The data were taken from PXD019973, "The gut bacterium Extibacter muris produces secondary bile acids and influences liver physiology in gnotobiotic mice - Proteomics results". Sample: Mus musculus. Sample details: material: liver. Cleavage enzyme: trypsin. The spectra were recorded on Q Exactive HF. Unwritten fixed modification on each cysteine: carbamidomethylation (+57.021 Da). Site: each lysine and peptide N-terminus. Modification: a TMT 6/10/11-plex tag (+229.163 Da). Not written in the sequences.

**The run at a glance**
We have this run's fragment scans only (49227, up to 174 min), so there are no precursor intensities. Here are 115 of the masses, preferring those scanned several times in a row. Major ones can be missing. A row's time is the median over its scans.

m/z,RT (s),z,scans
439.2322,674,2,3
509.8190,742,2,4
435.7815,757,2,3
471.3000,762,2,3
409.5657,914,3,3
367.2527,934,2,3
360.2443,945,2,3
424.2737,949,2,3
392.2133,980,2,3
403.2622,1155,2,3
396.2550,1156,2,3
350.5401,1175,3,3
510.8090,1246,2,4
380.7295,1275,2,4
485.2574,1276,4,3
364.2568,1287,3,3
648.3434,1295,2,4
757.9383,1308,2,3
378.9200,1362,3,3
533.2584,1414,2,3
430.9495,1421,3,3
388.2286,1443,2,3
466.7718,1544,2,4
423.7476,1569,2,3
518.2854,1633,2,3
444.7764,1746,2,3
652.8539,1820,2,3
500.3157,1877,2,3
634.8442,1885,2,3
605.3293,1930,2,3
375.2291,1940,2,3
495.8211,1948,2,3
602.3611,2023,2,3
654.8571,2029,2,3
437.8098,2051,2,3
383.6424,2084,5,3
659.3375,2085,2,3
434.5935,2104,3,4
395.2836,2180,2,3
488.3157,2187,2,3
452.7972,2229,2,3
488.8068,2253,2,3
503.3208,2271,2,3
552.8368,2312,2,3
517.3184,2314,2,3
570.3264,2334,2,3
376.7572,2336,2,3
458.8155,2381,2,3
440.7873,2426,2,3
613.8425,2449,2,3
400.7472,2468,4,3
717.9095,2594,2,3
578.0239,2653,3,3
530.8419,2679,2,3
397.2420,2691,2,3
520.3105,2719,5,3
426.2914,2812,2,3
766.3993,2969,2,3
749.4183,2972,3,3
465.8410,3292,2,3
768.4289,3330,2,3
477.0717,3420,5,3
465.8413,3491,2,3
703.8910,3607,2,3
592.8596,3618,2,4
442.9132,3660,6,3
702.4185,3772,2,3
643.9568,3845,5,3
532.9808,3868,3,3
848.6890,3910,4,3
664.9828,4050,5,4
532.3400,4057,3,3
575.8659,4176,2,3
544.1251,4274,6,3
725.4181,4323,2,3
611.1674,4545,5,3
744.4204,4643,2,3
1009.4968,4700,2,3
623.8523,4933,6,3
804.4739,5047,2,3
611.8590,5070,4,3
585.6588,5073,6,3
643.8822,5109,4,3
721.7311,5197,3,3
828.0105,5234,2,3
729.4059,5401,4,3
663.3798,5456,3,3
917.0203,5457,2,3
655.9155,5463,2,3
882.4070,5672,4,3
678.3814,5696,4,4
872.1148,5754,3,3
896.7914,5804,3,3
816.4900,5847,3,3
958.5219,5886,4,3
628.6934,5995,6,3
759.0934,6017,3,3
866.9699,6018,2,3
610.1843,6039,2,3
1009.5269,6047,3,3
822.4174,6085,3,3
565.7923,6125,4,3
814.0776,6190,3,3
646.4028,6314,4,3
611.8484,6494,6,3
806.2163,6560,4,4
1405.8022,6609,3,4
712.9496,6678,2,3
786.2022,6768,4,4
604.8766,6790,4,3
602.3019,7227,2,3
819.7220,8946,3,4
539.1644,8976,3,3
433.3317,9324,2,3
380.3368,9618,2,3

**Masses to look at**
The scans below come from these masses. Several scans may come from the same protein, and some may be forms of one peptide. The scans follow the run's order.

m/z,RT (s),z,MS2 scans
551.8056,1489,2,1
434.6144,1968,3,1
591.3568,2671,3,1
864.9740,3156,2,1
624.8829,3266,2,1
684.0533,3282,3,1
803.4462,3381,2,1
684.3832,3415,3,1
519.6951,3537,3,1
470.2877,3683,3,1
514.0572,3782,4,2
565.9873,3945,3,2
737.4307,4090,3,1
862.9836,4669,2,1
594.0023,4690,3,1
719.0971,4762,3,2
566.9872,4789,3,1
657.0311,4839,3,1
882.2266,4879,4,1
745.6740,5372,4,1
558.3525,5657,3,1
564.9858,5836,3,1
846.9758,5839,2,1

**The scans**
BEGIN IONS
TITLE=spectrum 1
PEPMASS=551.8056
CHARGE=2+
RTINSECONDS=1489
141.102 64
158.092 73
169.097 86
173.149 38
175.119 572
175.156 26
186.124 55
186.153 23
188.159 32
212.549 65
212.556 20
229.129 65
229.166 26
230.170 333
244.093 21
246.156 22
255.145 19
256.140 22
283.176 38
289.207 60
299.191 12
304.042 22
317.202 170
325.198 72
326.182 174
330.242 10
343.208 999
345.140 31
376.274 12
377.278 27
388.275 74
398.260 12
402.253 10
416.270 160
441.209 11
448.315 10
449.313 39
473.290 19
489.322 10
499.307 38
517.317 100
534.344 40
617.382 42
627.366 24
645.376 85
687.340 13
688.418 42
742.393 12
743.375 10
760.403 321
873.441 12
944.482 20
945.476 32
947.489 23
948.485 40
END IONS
Peaks accounted for: 175.119: y1 | 246.156: y2 | 343.208: y3 | 687.340: y6 | 317.202: b1 | 416.270: b2 | 517.317: b3 | 645.376: b4 | 760.403: b5 | 158.092: y1-NH3 | 229.129: y2-NH3 | 325.198: y3-H2O | 326.182: y3-NH3 | 441.209: y4-NH3 | 398.260: b2-H2O | 499.307: b3-H2O | 627.366: b4-H2O | 742.393: b5-H2O | 743.375: b5-NH3 | 289.207: a1 | 388.275: a2 | 489.322: a3 | 617.382: a4 | 141.102: internal-PA-CO | 169.097: internal-PA | 244.093: internal-QD | 345.140: internal-TQD | 230.170: tag ion
Sequence: SVTQDPAR
Match probability: 99%
Source protein: 3-hydroxyanthranilate 3,4-dioxygenase (Haao, Q78JT3)

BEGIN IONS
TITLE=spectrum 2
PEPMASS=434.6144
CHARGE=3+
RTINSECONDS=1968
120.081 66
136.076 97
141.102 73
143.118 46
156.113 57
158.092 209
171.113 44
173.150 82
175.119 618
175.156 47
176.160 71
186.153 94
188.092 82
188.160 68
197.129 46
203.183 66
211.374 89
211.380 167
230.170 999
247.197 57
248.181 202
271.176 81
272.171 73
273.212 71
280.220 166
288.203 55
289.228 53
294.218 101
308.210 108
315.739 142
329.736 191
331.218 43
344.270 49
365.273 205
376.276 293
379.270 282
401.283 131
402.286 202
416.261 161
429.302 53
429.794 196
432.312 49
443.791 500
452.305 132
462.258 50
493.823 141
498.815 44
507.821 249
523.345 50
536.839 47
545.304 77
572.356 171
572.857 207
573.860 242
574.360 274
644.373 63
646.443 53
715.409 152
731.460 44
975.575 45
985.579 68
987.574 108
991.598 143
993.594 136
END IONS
Peaks accounted for: 175.119: y1 | 288.203: y2 | 416.261: y3 | 545.304: y4 | 644.373: y5 | 715.409: y6 | 294.218: b1++ | 329.736: b2++ | 379.270: b3++ | 443.791: b4++ | 507.821: b5++ | 158.092: y1-NH3 | 271.176: y2-NH3 | 498.815: b5-H2O++ | 230.170: tag ion
Sequence: KAVEQIR
Match probability: 99%
Source protein: Splicing factor 1 (Sf1, Q64213) (or a close relative)

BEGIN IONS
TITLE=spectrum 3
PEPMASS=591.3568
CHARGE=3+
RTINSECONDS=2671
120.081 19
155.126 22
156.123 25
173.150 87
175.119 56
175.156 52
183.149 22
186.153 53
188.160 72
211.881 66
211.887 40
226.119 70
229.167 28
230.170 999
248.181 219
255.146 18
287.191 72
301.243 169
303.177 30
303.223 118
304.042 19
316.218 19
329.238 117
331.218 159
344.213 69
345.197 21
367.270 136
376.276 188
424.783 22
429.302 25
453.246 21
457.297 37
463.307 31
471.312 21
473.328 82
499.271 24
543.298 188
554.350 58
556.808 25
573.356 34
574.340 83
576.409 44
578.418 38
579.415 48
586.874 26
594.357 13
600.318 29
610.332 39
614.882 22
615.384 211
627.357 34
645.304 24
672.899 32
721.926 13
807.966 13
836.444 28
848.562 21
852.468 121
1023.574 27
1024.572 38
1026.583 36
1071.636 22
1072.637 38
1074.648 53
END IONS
Peaks accounted for: 376.276: y1 | 367.270: y2++ | 848.562: y3 | 424.783: y3++ | 586.874: y6++ | 615.384: y7++ | 672.899: y8++ | 331.218: b1 | 543.298: b3 | 600.318: b4 | 303.223: a1 | 230.170: tag ion
Sequence: TPN[Deamidated]GPNIDKK
Match probability: 99%
Source protein: Heat shock protein 105 kDa (Hsph1, Q61699)

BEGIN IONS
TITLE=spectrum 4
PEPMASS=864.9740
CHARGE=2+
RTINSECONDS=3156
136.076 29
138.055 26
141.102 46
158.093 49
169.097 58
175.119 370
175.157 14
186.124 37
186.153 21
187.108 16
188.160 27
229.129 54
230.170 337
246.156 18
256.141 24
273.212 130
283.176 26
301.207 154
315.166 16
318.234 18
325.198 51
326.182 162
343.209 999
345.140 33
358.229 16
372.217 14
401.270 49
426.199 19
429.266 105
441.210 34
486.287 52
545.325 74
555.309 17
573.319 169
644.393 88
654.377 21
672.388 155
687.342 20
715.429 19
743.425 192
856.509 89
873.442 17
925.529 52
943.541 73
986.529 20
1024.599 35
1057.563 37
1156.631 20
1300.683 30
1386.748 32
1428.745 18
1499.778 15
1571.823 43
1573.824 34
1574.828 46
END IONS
Compared with scan 1, the neutral mass is about 626.34 Da heavier. Shared peaks include scan 1's y1, y2, y3 and y6. Shifted by that mass: scan 1's b1 to 943.541 (b8 here), b5 to 1386.748 (b12 here).
Peaks accounted for: 175.119: y1 | 246.156: y2 | 343.209: y3 | 687.342: y6 | 873.442: y8 | 986.529: y9 | 1057.563: y10 | 1156.631: y11 | 1300.683: y13 | 1428.745: y14 | 301.207: b1 | 429.266: b2 | 486.287: b3 | 573.319: b4 | 672.388: b5 | 743.425: b6 | 856.509: b7 | 943.541: b8 | 1386.748: b12 | 158.093: y1-NH3 | 229.129: y2-NH3 | 325.198: y3-H2O | 326.182: y3-NH3 | 441.210: y4-NH3 | 555.309: b4-H2O | 654.377: b5-H2O | 925.529: b8-H2O | 1024.599: b9-H2O | 273.212: a1 | 401.270: a2 | 545.325: a4 | 644.393: a5 | 715.429: a6 | 141.102: internal-PA-CO | 169.097: internal-PA | 187.108: internal-SV | 315.166: internal-GSVA | 345.140: internal-TQD | 230.170: tag ion
Sequence: AQGSVALSVTQDPAR
Match probability: 99%
Source protein: 3-hydroxyanthranilate 3,4-dioxygenase (Haao, Q78JT3)

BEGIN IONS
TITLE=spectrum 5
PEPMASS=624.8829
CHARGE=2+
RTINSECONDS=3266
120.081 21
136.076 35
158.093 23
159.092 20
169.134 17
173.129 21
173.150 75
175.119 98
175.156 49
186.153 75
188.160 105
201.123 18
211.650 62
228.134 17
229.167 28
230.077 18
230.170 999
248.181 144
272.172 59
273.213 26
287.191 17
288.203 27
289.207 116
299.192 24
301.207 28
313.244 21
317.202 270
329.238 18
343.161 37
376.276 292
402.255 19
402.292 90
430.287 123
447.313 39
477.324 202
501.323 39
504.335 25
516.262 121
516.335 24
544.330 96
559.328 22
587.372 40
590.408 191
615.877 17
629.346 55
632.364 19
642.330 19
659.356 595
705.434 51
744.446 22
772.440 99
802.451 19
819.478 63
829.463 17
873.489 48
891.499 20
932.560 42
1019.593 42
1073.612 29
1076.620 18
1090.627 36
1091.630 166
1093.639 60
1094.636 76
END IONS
Peaks accounted for: 376.276: y1 | 477.324: y2 | 590.408: y3 | 705.434: y4 | 819.478: y5 | 932.560: y6 | 317.202: b1 | 430.287: b2 | 544.330: b3 | 659.356: b4 | 772.440: b5 | 873.489: b6 | 802.451: y5-NH3 | 642.330: b4-NH3 | 289.207: a1 | 402.292: a2 | 516.335: a3 | 744.446: a5 | 615.877: parent-H2O++ | 228.134: internal-LN | 230.077: internal-ND | 343.161: internal-LND | 230.170: tag ion
Sequence: SLNDITK
Match probability: 99%
Source protein: ATP synthase peripheral stalk subunit OSCP, mitochondrial (Atp5po, Q9DB20)

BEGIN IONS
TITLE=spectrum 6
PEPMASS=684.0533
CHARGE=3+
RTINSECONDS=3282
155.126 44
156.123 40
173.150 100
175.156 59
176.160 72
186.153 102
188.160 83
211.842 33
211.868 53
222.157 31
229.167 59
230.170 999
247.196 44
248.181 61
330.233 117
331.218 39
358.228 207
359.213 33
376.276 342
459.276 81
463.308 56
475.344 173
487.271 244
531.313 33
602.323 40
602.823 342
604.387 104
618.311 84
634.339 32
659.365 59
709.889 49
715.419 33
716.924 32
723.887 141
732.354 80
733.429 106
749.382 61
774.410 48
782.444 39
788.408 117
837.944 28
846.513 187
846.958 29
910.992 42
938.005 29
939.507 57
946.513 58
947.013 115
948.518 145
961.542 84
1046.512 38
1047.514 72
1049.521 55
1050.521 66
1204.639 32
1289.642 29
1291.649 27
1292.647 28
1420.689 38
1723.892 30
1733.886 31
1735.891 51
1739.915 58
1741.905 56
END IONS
Peaks accounted for: 376.276: y1 | 475.344: y2 | 604.387: y3 | 733.429: y4 | 846.513: y5 | 961.542: y6 | 716.924: y8++ | 782.444: y9++ | 846.958: y10++ | 358.228: b1 | 487.271: b2 | 618.311: b3 | 732.354: b4 | 1204.639: b6 | 602.823: b6++ | 659.365: b7++ | 723.887: b8++ | 788.408: b9++ | 837.944: b10++ | 715.419: y4-H2O | 330.233: a1 | 459.276: a2 | 230.170: tag ion
Sequence: QEMNKDLEEVK
Match probability: 99%
Source protein: Apolipoprotein A-I (Apoa1, Q00623)

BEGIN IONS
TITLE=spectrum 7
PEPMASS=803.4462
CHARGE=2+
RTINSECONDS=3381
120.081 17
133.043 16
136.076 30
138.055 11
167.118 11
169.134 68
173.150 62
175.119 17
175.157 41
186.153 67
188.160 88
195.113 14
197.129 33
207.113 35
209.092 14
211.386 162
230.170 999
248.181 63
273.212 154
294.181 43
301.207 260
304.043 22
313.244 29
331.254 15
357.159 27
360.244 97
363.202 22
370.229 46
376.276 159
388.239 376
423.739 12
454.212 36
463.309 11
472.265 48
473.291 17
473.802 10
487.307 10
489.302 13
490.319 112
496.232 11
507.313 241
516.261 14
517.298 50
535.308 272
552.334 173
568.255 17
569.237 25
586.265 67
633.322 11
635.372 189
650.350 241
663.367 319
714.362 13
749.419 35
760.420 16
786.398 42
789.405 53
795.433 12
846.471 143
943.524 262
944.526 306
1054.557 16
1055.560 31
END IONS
Peaks accounted for: 376.276: y1 | 490.319: y2 | 650.350: y3 | 749.419: y4 | 846.471: y5 | 423.739: y5++ | 943.524: y6 | 472.265: y6++ | 301.207: b1 | 388.239: b2 | 535.308: b3 | 663.367: b4 | 760.420: b5 | 473.291: y2-NH3 | 633.322: y3-NH3 | 1054.557: y7-NH3 | 370.229: b2-H2O | 517.298: b3-H2O | 273.212: a1 | 360.244: a2 | 507.313: a3 | 635.372: a4 | 167.118: internal-PP-CO | 169.134: internal-PV-CO | 195.113: internal-PP | 197.129: internal-PV | 294.181: internal-PPV | 357.159: internal-PVC | 454.212: internal-PPVC | 568.255: internal-PPVCN | 120.081: F immonium | 133.043: C(cam) immonium | 230.170: tag ion | 944.526: y6 isotope
Sequence: ASFQPPVCNK
Match probability: 99%
Source protein: 3-hydroxyanthranilate 3,4-dioxygenase (Haao, Q78JT3)

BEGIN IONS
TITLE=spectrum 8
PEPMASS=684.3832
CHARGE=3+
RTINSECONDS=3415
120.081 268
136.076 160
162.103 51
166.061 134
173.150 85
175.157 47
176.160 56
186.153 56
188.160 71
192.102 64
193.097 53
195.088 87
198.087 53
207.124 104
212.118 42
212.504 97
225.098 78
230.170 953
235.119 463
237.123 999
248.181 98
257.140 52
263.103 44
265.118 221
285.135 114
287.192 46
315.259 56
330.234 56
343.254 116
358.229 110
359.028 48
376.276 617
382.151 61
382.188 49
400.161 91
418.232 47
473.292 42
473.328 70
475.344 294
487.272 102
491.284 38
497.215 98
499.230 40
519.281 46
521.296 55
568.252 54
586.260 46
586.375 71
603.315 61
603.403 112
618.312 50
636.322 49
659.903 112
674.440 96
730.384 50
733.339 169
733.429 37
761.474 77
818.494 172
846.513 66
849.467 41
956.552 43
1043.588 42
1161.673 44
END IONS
Relative to scan 6, the neutral mass is about 0.99 Da heavier. Recurring here: scan 6's b1, b2, b3, y1, y2, y4 and y5. Shifted by that mass, divided by the ion's charge: that scan's b4 to 733.339, b6++ to 603.315.
Peaks accounted for: 376.276: y1 | 475.344: y2 | 733.429: y4 | 846.513: y5 | 659.903: y7++ | 358.229: b1 | 487.272: b2 | 618.312: b3 | 733.339: b4 | 603.315: b6++ | 586.375: y3-H2O | 330.234: a1 | 230.170: tag ion
Sequence: QEMN[Deamidated]KDLEEVK
Match probability: 99%
Source protein: Apolipoprotein A-I (Apoa1, Q00623)

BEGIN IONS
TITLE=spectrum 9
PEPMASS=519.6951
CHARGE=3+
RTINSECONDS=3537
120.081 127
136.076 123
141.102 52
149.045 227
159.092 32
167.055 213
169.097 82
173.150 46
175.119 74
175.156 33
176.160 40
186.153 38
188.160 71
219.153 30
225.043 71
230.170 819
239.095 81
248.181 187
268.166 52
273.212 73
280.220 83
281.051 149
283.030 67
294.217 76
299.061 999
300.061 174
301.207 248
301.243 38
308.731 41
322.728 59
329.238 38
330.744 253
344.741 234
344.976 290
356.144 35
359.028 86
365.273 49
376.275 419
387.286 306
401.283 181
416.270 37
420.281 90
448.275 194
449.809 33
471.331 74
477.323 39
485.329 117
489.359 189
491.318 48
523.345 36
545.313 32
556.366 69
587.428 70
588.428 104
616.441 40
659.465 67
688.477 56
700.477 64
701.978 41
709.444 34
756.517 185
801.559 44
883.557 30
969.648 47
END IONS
Peaks accounted for: 376.275: y1 | 489.359: y2 | 588.428: y3 | 659.465: y4 | 756.517: y5 | 587.428: b1 | 294.217: b1++ | 688.477: b2 | 344.741: b2++ | 801.559: b3 | 401.283: b3++ | 449.809: b4++ | 969.648: b5 | 485.329: b5++ | 268.166: internal-PAV | 230.170: tag ion
Sequence: KTLPAVLK
Match probability: 99%
Source protein: Pyrethroid hydrolase Ces2e (Ces2e, Q8BK48)

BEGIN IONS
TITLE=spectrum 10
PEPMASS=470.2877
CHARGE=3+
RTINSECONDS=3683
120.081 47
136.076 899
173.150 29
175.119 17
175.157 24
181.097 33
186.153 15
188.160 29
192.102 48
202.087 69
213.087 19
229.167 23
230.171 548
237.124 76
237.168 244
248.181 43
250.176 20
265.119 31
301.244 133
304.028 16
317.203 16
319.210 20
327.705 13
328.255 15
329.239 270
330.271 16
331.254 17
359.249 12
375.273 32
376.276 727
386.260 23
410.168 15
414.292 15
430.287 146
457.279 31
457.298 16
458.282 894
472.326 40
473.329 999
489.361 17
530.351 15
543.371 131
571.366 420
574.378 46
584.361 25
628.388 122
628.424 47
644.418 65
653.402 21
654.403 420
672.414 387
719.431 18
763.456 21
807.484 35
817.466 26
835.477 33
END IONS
Peaks accounted for: 376.276: y1 | 473.329: y2 | 237.168: y2++ | 574.378: y3 | 329.239: b1 | 458.282: b2 | 571.366: b3 | 672.414: b4 | 835.477: b5 | 359.249: y1-NH3 | 719.431: y4-H2O | 654.403: b4-H2O | 817.466: b5-H2O | 301.244: a1 | 430.287: a2 | 543.371: a3 | 644.418: a4 | 807.484: a5 | 237.124: internal-TY-CO | 265.119: internal-TY | 136.076: Y immonium | 230.171: tag ion
Sequence: VEITYTPK
Match probability: 99%
Source protein: Isocitrate dehydrogenase [NADP] cytoplasmic (Idh1, O88844)

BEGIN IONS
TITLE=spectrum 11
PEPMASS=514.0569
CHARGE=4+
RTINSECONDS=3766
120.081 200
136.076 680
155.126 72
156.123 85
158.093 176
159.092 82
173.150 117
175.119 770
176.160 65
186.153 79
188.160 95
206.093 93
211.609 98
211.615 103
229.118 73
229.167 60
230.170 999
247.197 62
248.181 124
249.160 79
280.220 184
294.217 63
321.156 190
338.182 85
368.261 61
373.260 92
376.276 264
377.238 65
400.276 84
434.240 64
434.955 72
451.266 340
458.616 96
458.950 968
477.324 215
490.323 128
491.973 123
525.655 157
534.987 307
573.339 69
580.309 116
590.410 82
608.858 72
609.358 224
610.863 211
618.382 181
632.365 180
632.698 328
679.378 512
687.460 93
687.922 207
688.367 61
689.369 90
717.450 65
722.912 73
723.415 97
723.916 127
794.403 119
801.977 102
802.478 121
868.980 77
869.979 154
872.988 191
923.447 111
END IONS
Peaks accounted for: 175.119: y1 | 338.182: y2 | 451.266: y3 | 580.309: y4 | 679.378: y5 | 794.403: y6 | 923.447: y7 | 294.217: b1++ | 687.922: b5++ | 458.950: b5+++ | 491.973: b6+++ | 801.977: b7++ | 534.987: b7+++ | 158.093: y1-NH3 | 321.156: y2-NH3 | 434.240: y3-NH3 | 229.118: internal-VE | 136.076: Y immonium | 159.092: W immonium | 230.170: tag ion | 802.478: b7++ isotope
Sequence: KWKEDVELYR
Match probability: 99%
Source protein: Apolipoprotein A-I (Apoa1, Q00623)

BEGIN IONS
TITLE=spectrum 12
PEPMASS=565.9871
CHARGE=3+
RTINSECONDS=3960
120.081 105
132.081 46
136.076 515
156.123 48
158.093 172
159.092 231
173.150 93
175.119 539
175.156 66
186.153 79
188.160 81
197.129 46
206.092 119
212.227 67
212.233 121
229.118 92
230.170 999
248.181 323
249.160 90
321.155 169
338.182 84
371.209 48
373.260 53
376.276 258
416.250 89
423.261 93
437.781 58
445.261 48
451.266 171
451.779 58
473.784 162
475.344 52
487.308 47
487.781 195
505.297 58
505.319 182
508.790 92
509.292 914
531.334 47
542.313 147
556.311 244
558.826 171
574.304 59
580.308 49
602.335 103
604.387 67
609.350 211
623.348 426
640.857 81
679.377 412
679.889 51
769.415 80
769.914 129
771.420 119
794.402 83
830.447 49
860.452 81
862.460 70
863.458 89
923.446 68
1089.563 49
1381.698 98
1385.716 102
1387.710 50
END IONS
Compared with scan 11, the neutral mass is about 357.26 Da lighter. Recurring here: scan 11's y1, y2, y3, y4, y5, y6 and y7. Shifted by that mass, divided by the ion's charge: that scan's b5++ to 509.292 (b4++ here), b7++ to 623.348 (b6++ here).
Peaks accounted for: 175.119: y1 | 338.182: y2 | 451.266: y3 | 580.308: y4 | 679.377: y5 | 794.402: y6 | 923.446: y7 | 640.857: y8++ | 416.250: b1 | 451.779: b3++ | 509.292: b4++ | 558.826: b5++ | 623.348: b6++ | 679.889: b7++ | 158.093: y1-NH3 | 321.155: y2-NH3 | 229.118: internal-VE | 487.308: internal-KE | 602.335: internal-KED | 136.076: Y immonium | 159.092: W immonium | 230.170: tag ion
Sequence: WKEDVELYR
Match probability: 99%
Source protein: Apolipoprotein A-I (Apoa1, Q00623)

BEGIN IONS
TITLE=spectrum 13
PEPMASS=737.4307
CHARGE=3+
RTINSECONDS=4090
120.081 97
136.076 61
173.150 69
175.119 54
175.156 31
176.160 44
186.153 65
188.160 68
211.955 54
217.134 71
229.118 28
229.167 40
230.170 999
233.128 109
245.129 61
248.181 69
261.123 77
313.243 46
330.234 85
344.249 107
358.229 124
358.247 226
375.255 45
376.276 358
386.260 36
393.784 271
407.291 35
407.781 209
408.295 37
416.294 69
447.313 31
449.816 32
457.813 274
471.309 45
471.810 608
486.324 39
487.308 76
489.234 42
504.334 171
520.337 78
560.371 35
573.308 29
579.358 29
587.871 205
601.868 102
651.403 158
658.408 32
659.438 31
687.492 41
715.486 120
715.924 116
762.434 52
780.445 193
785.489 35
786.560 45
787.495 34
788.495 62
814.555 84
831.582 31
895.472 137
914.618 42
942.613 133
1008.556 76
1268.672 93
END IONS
Peaks accounted for: 376.276: y1 | 504.334: y2 | 651.403: y3 | 780.445: y4 | 895.472: y5 | 1008.556: y6 | 1268.672: y8 | 358.229: b1 | 715.486: b2 | 358.247: b2++ | 814.555: b3 | 407.781: b3++ | 942.613: b4 | 471.810: b4++ | 520.337: b5++ | 601.868: b6++ | 658.408: b7++ | 715.924: b8++ | 486.324: y2-H2O | 487.308: y2-NH3 | 762.434: y4-H2O | 330.234: a1 | 687.492: a2 | 786.560: a3 | 914.618: a4 | 229.118: internal-LD | 233.128: internal-PY-CO | 261.123: internal-PY | 489.234: internal-PYLD | 120.081: F immonium | 136.076: Y immonium | 230.170: tag ion
Sequence: QKVQPYLDEFQK
Match probability: 99%
Source protein: Apolipoprotein A-I (Apoa1, Q00623)

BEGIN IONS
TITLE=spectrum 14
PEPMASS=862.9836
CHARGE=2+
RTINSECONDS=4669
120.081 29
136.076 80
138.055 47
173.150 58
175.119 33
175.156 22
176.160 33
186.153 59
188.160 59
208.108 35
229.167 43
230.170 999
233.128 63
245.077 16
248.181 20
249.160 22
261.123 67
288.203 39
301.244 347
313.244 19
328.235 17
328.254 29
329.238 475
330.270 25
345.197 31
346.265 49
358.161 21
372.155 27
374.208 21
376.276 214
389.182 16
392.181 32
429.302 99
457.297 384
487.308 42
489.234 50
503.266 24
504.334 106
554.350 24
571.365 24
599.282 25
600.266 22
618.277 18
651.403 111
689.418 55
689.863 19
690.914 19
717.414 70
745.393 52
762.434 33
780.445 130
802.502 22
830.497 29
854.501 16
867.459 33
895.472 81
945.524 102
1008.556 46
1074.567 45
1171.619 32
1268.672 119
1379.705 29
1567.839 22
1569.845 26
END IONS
Against scan 13, this peptide measures about 485.32 Da lighter. Recurring here: that scan's y1, y2, y3, y4, y5, y6 and y8. Shifted by that mass: scan 13's b3 to 329.238 (b1 here), b4 to 457.297 (b2 here).
Peaks accounted for: 376.276: y1 | 504.334: y2 | 651.403: y3 | 780.445: y4 | 895.472: y5 | 1008.556: y6 | 1171.619: y7 | 1268.672: y8 | 329.238: b1 | 457.297: b2 | 554.350: b3 | 717.414: b4 | 830.497: b5 | 945.524: b6 | 1074.567: b7 | 487.308: y2-NH3 | 762.434: y4-H2O | 1379.705: y9-NH3 | 689.863: y9-H2O++ | 301.244: a1 | 429.302: a2 | 689.418: a4 | 802.502: a5 | 233.128: internal-PY-CO | 245.077: internal-DE | 261.123: internal-PY | 358.161: internal-LDE | 374.208: internal-PYL | 389.182: internal-QPY | 392.181: internal-YLD | 489.234: internal-PYLD | 618.277: internal-PYLDE | 120.081: F immonium | 136.076: Y immonium | 230.170: tag ion
Sequence: VQPYLDEFQK
Match probability: 99%
Source protein: Apolipoprotein A-I (Apoa1, Q00623)

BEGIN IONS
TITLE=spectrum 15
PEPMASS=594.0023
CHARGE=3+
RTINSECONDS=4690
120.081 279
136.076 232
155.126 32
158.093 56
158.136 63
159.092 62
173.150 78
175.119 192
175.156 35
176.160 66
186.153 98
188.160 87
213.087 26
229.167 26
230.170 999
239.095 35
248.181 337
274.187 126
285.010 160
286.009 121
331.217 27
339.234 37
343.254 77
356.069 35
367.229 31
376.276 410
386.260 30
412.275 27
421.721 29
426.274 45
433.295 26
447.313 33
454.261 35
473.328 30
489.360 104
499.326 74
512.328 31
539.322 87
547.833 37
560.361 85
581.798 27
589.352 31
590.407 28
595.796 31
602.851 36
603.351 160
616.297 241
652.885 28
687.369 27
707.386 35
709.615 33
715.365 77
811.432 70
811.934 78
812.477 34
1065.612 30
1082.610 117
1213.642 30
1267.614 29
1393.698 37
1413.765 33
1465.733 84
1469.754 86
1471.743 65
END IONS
Peaks accounted for: 376.276: y1 | 489.360: y2 | 590.407: y3 | 1082.610: y7 | 1213.642: y8 | 1413.765: y10 | 707.386: y10++ | 367.229: b1 | 454.261: b2 | 595.796: b8++ | 339.234: a1 | 230.170: tag ion
Sequence: HSLMPMLETLK plus a sodium ion in place of a proton (+21.982 Da), site not determined
Match probability: 90%
Source protein: Apolipoprotein A-I (Apoa1, Q00623)

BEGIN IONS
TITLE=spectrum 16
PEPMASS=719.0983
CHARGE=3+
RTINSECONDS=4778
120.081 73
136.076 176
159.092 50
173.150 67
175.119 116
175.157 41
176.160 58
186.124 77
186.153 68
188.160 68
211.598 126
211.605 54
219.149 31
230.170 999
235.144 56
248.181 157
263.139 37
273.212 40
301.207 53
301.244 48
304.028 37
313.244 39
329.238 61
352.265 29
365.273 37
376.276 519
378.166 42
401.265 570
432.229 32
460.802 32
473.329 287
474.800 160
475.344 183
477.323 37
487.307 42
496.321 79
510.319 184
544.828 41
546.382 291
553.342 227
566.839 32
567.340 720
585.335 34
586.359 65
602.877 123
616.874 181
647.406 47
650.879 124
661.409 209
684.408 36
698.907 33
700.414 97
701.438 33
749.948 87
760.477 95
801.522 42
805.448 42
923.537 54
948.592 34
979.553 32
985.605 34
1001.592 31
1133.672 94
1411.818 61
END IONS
Peaks accounted for: 376.276: y1 | 475.344: y2 | 546.382: y3 | 661.409: y4 | 760.477: y5 | 923.537: y6 | 329.238: b1 | 801.522: b3 | 401.265: b3++ | 948.592: b4 | 474.800: b4++ | 510.319: b5++ | 1133.672: b6 | 567.340: b6++ | 616.874: b7++ | 805.448: b10++ | 301.244: a1 | 235.144: internal-VY-CO | 263.139: internal-VY | 378.166: internal-YVD | 120.081: F immonium | 136.076: Y immonium | 230.170: tag ion
Sequence: VKDFANVYVDAVK
Match probability: 99%
Source protein: Apolipoprotein A-I (Apoa1, Q00623)

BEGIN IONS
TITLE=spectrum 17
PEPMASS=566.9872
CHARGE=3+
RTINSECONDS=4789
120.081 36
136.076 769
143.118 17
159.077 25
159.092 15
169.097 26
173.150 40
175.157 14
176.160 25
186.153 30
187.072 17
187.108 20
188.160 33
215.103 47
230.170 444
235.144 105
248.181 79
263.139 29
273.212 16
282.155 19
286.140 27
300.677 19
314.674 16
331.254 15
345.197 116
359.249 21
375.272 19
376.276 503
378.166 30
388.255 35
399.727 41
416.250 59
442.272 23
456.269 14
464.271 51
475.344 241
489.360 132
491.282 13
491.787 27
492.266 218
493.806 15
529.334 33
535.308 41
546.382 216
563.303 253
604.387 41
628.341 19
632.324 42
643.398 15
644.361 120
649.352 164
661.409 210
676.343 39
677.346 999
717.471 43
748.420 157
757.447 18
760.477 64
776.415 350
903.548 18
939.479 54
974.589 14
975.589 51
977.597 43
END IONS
Against scan 16, this peptide measures about 456.33 Da lighter. The peaks in common include that scan's y1, y2, y3, y4 and y5. Moved by the same mass: that scan's b3 to 345.197 (b1 here), b4 to 492.266 (b2 here), b6 to 677.346 (b4 here).
Peaks accounted for: 376.276: y1 | 475.344: y2 | 546.382: y3 | 661.409: y4 | 760.477: y5 | 345.197: b1 | 492.266: b2 | 563.303: b3 | 677.346: b4 | 776.415: b5 | 939.479: b6 | 359.249: y1-NH3 | 643.398: y4-H2O | 464.271: a2 | 535.308: a3 | 649.352: a4 | 748.420: a5 | 159.077: internal-DA-CO | 187.072: internal-DA | 187.108: internal-VD-CO | 215.103: internal-VD | 235.144: internal-VY-CO | 263.139: internal-VY | 286.140: internal-VDA | 378.166: internal-YVD | 120.081: F immonium | 136.076: Y immonium | 230.170: tag ion
Sequence: DFANVYVDAVK
Match probability: 99%
Source protein: Apolipoprotein A-I (Apoa1, Q00623)

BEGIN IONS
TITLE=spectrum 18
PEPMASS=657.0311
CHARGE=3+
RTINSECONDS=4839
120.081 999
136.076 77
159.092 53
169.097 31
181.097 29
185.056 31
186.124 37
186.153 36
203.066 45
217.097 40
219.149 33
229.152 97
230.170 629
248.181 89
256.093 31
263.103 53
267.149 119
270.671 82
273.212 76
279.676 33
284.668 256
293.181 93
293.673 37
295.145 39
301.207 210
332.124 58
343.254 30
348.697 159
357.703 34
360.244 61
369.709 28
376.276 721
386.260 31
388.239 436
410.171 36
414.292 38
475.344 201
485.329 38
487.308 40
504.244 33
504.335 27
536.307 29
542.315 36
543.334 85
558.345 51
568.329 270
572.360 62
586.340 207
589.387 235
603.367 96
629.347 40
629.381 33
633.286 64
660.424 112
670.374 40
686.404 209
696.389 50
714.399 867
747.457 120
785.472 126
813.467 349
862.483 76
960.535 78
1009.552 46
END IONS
Peaks accounted for: 629.347: y5 | 586.340: b3 | 714.399: b4 | 813.467: b5 | 568.329: b3-H2O | 696.389: b4-H2O | 558.345: a3 | 686.404: a4 | 785.472: a5 | 120.081: F immonium | 230.170: tag ion
Sequence: NLEQVLREEGHFLR
Match probability: 90%
Source protein: E3 ubiquitin-protein ligase RNF213 (Rnf213, E9Q555)

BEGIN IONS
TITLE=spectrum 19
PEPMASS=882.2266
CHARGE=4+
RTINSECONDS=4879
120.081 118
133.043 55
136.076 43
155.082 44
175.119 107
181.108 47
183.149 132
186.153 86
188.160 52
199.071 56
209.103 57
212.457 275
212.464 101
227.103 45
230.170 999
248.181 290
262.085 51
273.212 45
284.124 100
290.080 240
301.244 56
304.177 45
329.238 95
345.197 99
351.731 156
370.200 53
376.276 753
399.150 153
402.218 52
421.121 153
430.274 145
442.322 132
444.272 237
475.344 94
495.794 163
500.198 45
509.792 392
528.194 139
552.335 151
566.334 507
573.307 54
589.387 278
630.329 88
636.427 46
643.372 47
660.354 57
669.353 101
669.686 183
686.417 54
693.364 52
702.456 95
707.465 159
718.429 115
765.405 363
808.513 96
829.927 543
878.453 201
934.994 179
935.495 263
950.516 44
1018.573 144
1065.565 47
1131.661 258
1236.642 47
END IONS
Peaks accounted for: 376.276: y1 | 475.344: y2 | 589.387: y3 | 718.429: y4 | 950.516: y6 | 1236.642: y9 | 702.456: b2 | 351.731: b2++ | 444.272: b4++ | 1018.573: b5 | 509.792: b5++ | 1131.661: b6 | 566.334: b6++ | 643.372: b8++ | 765.405: b10++ | 829.927: b11++ | 878.453: b12++ | 934.994: b13++ | 669.353: b14+++ | 155.082: internal-PG | 181.108: internal-HA-CO | 209.103: internal-HA | 227.103: internal-EP | 284.124: internal-PGE | 399.150: internal-PGED | 528.194: internal-PGEDE | 230.170: tag ion | 669.686: b14+++ isotope | 935.495: b13++ isotope
Sequence: KDGQMLPGEDEPLHALVTANTMENVK isolated at M+1
Match probability: 99%
Source protein: Splicing factor 1 (Sf1, Q64213)

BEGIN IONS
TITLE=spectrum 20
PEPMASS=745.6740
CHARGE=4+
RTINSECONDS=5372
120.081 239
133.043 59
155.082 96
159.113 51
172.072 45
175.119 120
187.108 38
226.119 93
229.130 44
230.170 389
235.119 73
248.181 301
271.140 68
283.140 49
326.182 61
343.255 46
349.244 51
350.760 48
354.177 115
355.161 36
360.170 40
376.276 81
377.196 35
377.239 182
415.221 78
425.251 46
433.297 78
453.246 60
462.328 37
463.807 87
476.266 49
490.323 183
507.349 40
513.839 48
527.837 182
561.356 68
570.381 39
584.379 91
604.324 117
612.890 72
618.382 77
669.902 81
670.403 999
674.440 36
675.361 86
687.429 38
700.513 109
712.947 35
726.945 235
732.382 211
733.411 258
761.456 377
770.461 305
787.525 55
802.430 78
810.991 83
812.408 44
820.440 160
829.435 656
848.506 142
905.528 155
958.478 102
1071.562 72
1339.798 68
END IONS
Peaks accounted for: 175.119: y1 | 377.196: y3 | 476.266: y4 | 604.324: y6 | 675.361: y7 | 732.382: y8 | 829.435: y9 | 415.221: y9++ | 958.478: y10 | 1071.562: y11 | 343.255: b1 | 700.513: b2 | 350.760: b2++ | 463.807: b4++ | 527.837: b5++ | 584.379: b6++ | 612.890: b7++ | 1339.798: b8 | 670.403: b8++ | 726.945: b9++ | 770.461: b10++ | 848.506: b12++ | 905.528: b13++ | 229.130: y2-NH3 | 360.170: y3-NH3 | 812.408: y9-NH3 | 761.456: b10-H2O++ | 810.991: b11-H2O++ | 155.082: internal-PG | 159.113: internal-SV-CO | 172.072: internal-GN | 187.108: internal-SV | 226.119: internal-PGA | 271.140: internal-VGN | 283.140: internal-PGAG | 354.177: internal-PGAGA | 355.161: internal-PEQ | 453.246: internal-PGAGAV | 230.170: tag ion
Sequence: LKPEQLGDISVGNVLEPGAGAVMAR
Match probability: 99%
Source protein: 3-ketoacyl-CoA thiolase A, peroxisomal (Acaa1a, Q921H8)

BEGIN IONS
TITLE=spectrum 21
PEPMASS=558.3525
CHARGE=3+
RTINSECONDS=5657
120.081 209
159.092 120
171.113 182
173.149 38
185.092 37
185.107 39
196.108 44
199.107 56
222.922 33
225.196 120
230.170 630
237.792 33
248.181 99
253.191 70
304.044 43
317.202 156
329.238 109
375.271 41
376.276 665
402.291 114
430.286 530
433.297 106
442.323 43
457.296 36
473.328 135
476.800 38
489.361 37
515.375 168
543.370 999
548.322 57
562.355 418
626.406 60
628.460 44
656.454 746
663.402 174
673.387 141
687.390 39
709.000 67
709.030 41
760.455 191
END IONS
Peaks accounted for: 376.276: y1 | 562.355: y2 | 663.402: y3 | 760.455: y4 | 317.202: b1 | 430.286: b2 | 543.370: b3 | 656.454: b4 | 402.291: a2 | 515.375: a3 | 628.460: a4 | 171.113: internal-IG | 185.092: internal-SP | 199.107: internal-PT | 159.092: W immonium | 230.170: tag ion
Sequence: SLLLIGSPTWK
Match probability: 99%
Source protein: Phosphatidylinositol-glycan-specific phospholipase D (Gpld1, O70362)

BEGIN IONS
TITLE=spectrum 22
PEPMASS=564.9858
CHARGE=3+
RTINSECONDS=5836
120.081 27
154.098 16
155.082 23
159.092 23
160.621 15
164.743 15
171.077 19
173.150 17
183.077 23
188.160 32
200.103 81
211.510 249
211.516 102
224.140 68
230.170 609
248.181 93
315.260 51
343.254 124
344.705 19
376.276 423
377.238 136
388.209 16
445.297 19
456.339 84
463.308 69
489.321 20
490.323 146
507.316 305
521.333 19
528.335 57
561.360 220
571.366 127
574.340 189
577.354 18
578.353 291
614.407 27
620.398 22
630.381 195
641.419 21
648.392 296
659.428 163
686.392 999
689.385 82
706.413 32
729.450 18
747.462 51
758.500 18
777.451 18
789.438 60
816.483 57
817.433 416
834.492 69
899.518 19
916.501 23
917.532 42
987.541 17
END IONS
Peaks accounted for: 376.276: y1 | 507.316: y2 | 578.353: y3 | 706.413: y4 | 777.451: y5 | 343.254: b1 | 456.339: b2 | 571.366: b3 | 686.392: b4 | 817.433: b5 | 916.501: b6 | 987.541: b7 | 689.385: y4-NH3 | 315.260: a1 | 789.438: a5 | 200.103: internal-AQ | 230.170: tag ion
Sequence: LIDDMVAQAMK
Match probability: 99%
Source protein: Isocitrate dehydrogenase [NADP] cytoplasmic (Idh1, O88844)

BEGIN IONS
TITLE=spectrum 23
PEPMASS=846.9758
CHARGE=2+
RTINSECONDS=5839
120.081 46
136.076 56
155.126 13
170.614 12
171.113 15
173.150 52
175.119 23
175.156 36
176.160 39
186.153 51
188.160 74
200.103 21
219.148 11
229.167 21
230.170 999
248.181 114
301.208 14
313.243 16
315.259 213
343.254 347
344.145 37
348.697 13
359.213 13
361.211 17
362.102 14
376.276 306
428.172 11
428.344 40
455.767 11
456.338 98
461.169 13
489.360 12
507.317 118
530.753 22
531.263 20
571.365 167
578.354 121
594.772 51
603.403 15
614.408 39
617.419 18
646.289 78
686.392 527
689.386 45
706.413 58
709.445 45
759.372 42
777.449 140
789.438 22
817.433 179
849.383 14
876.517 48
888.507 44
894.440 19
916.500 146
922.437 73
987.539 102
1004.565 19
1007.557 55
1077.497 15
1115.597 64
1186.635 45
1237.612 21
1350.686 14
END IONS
The same neutral mass as scan 22, at another charge and at about the same time. Shared peaks include scan 22's b5, b6, b7, y1, y2, y3, y4 and y5.
Peaks accounted for: 376.276: y1 | 507.317: y2 | 578.354: y3 | 706.413: y4 | 777.449: y5 | 876.517: y6 | 1007.557: y7 | 1237.612: y9 | 1350.686: y10 | 343.254: b1 | 456.338: b2 | 571.365: b3 | 686.392: b4 | 817.433: b5 | 916.500: b6 | 987.539: b7 | 1115.597: b8 | 1186.635: b9 | 689.386: y4-NH3 | 315.259: a1 | 428.344: a2 | 789.438: a5 | 888.507: a6 | 171.113: internal-VA | 200.103: internal-AQ | 344.145: internal-IDD | 362.102: internal-DDM | 461.169: internal-DDMV | 230.170: tag ion
Sequence: LIDDMVAQAMK
Match probability: 99%
Source protein: Isocitrate dehydrogenase [NADP] cytoplasmic (Idh1, O88844)

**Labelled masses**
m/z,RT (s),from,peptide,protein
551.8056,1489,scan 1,SVTQDPAR,Haao
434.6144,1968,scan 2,KAVEQIR,Sf1 (or a close relative)
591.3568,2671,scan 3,TPN[Deamidated]GPNIDKK,Hsph1
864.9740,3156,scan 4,AQGSVALSVTQDPAR,Haao
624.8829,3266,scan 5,SLNDITK,Atp5po
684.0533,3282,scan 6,QEMNKDLEEVK,Apoa1
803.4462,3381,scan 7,ASFQPPVCNK,Haao
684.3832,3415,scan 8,QEMN[Deamidated]KDLEEVK,Apoa1
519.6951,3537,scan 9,KTLPAVLK,Ces2e
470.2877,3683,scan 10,VEITYTPK,Idh1
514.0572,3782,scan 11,KWKEDVELYR,Apoa1
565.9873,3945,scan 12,WKEDVELYR,Apoa1
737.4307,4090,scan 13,QKVQPYLDEFQK,Apoa1
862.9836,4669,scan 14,VQPYLDEFQK,Apoa1
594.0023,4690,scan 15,"HSLMPMLETLK and a sodium ion in place of a proton (+21.982 Da), position not fixed by the fragments",Apoa1
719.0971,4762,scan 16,VKDFANVYVDAVK,Apoa1
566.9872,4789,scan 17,DFANVYVDAVK,Apoa1
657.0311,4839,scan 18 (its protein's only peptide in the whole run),NLEQVLREEGHFLR,Rnf213 (rests on one peptide)
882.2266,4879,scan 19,KDGQMLPGEDEPLHALVTANTMENVK isolated at M+1,Sf1
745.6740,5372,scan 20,LKPEQLGDISVGNVLEPGAGAVMAR,Acaa1a
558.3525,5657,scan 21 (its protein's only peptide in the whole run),SLLLIGSPTWK,Gpld1 (rests on one peptide)
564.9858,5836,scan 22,LIDDMVAQAMK,Idh1
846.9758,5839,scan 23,LIDDMVAQAMK,Idh1

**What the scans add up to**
- Scans 1, 4 and 7: 3 peptides of 3-hydroxyanthranilate 3,4-dioxygenase (Haao, Q78JT3). These scans cover residues 16-25 and 267-281 of its 286 residues.
- Scans 2 and 19: 2 peptides of Splicing factor 1 (Sf1, Q64213). These scans cover residues 191-223 of its 653 residues. 1 of the peptides could also come from a close relative.
- Scans 6, 8, 11, 12, 13, 14, 15, 16 and 17: 8 peptides of Apolipoprotein A-I (Apoa1, Q00623). These scans cover residues 34-46, 107-139 and 237-247 of its 264 residues.
- Scans 10, 22 and 23: 2 peptides of Isocitrate dehydrogenase [NADP] cytoplasmic (Idh1, O88844). These scans cover residues 152-159 and 250-260 of its 414 residues.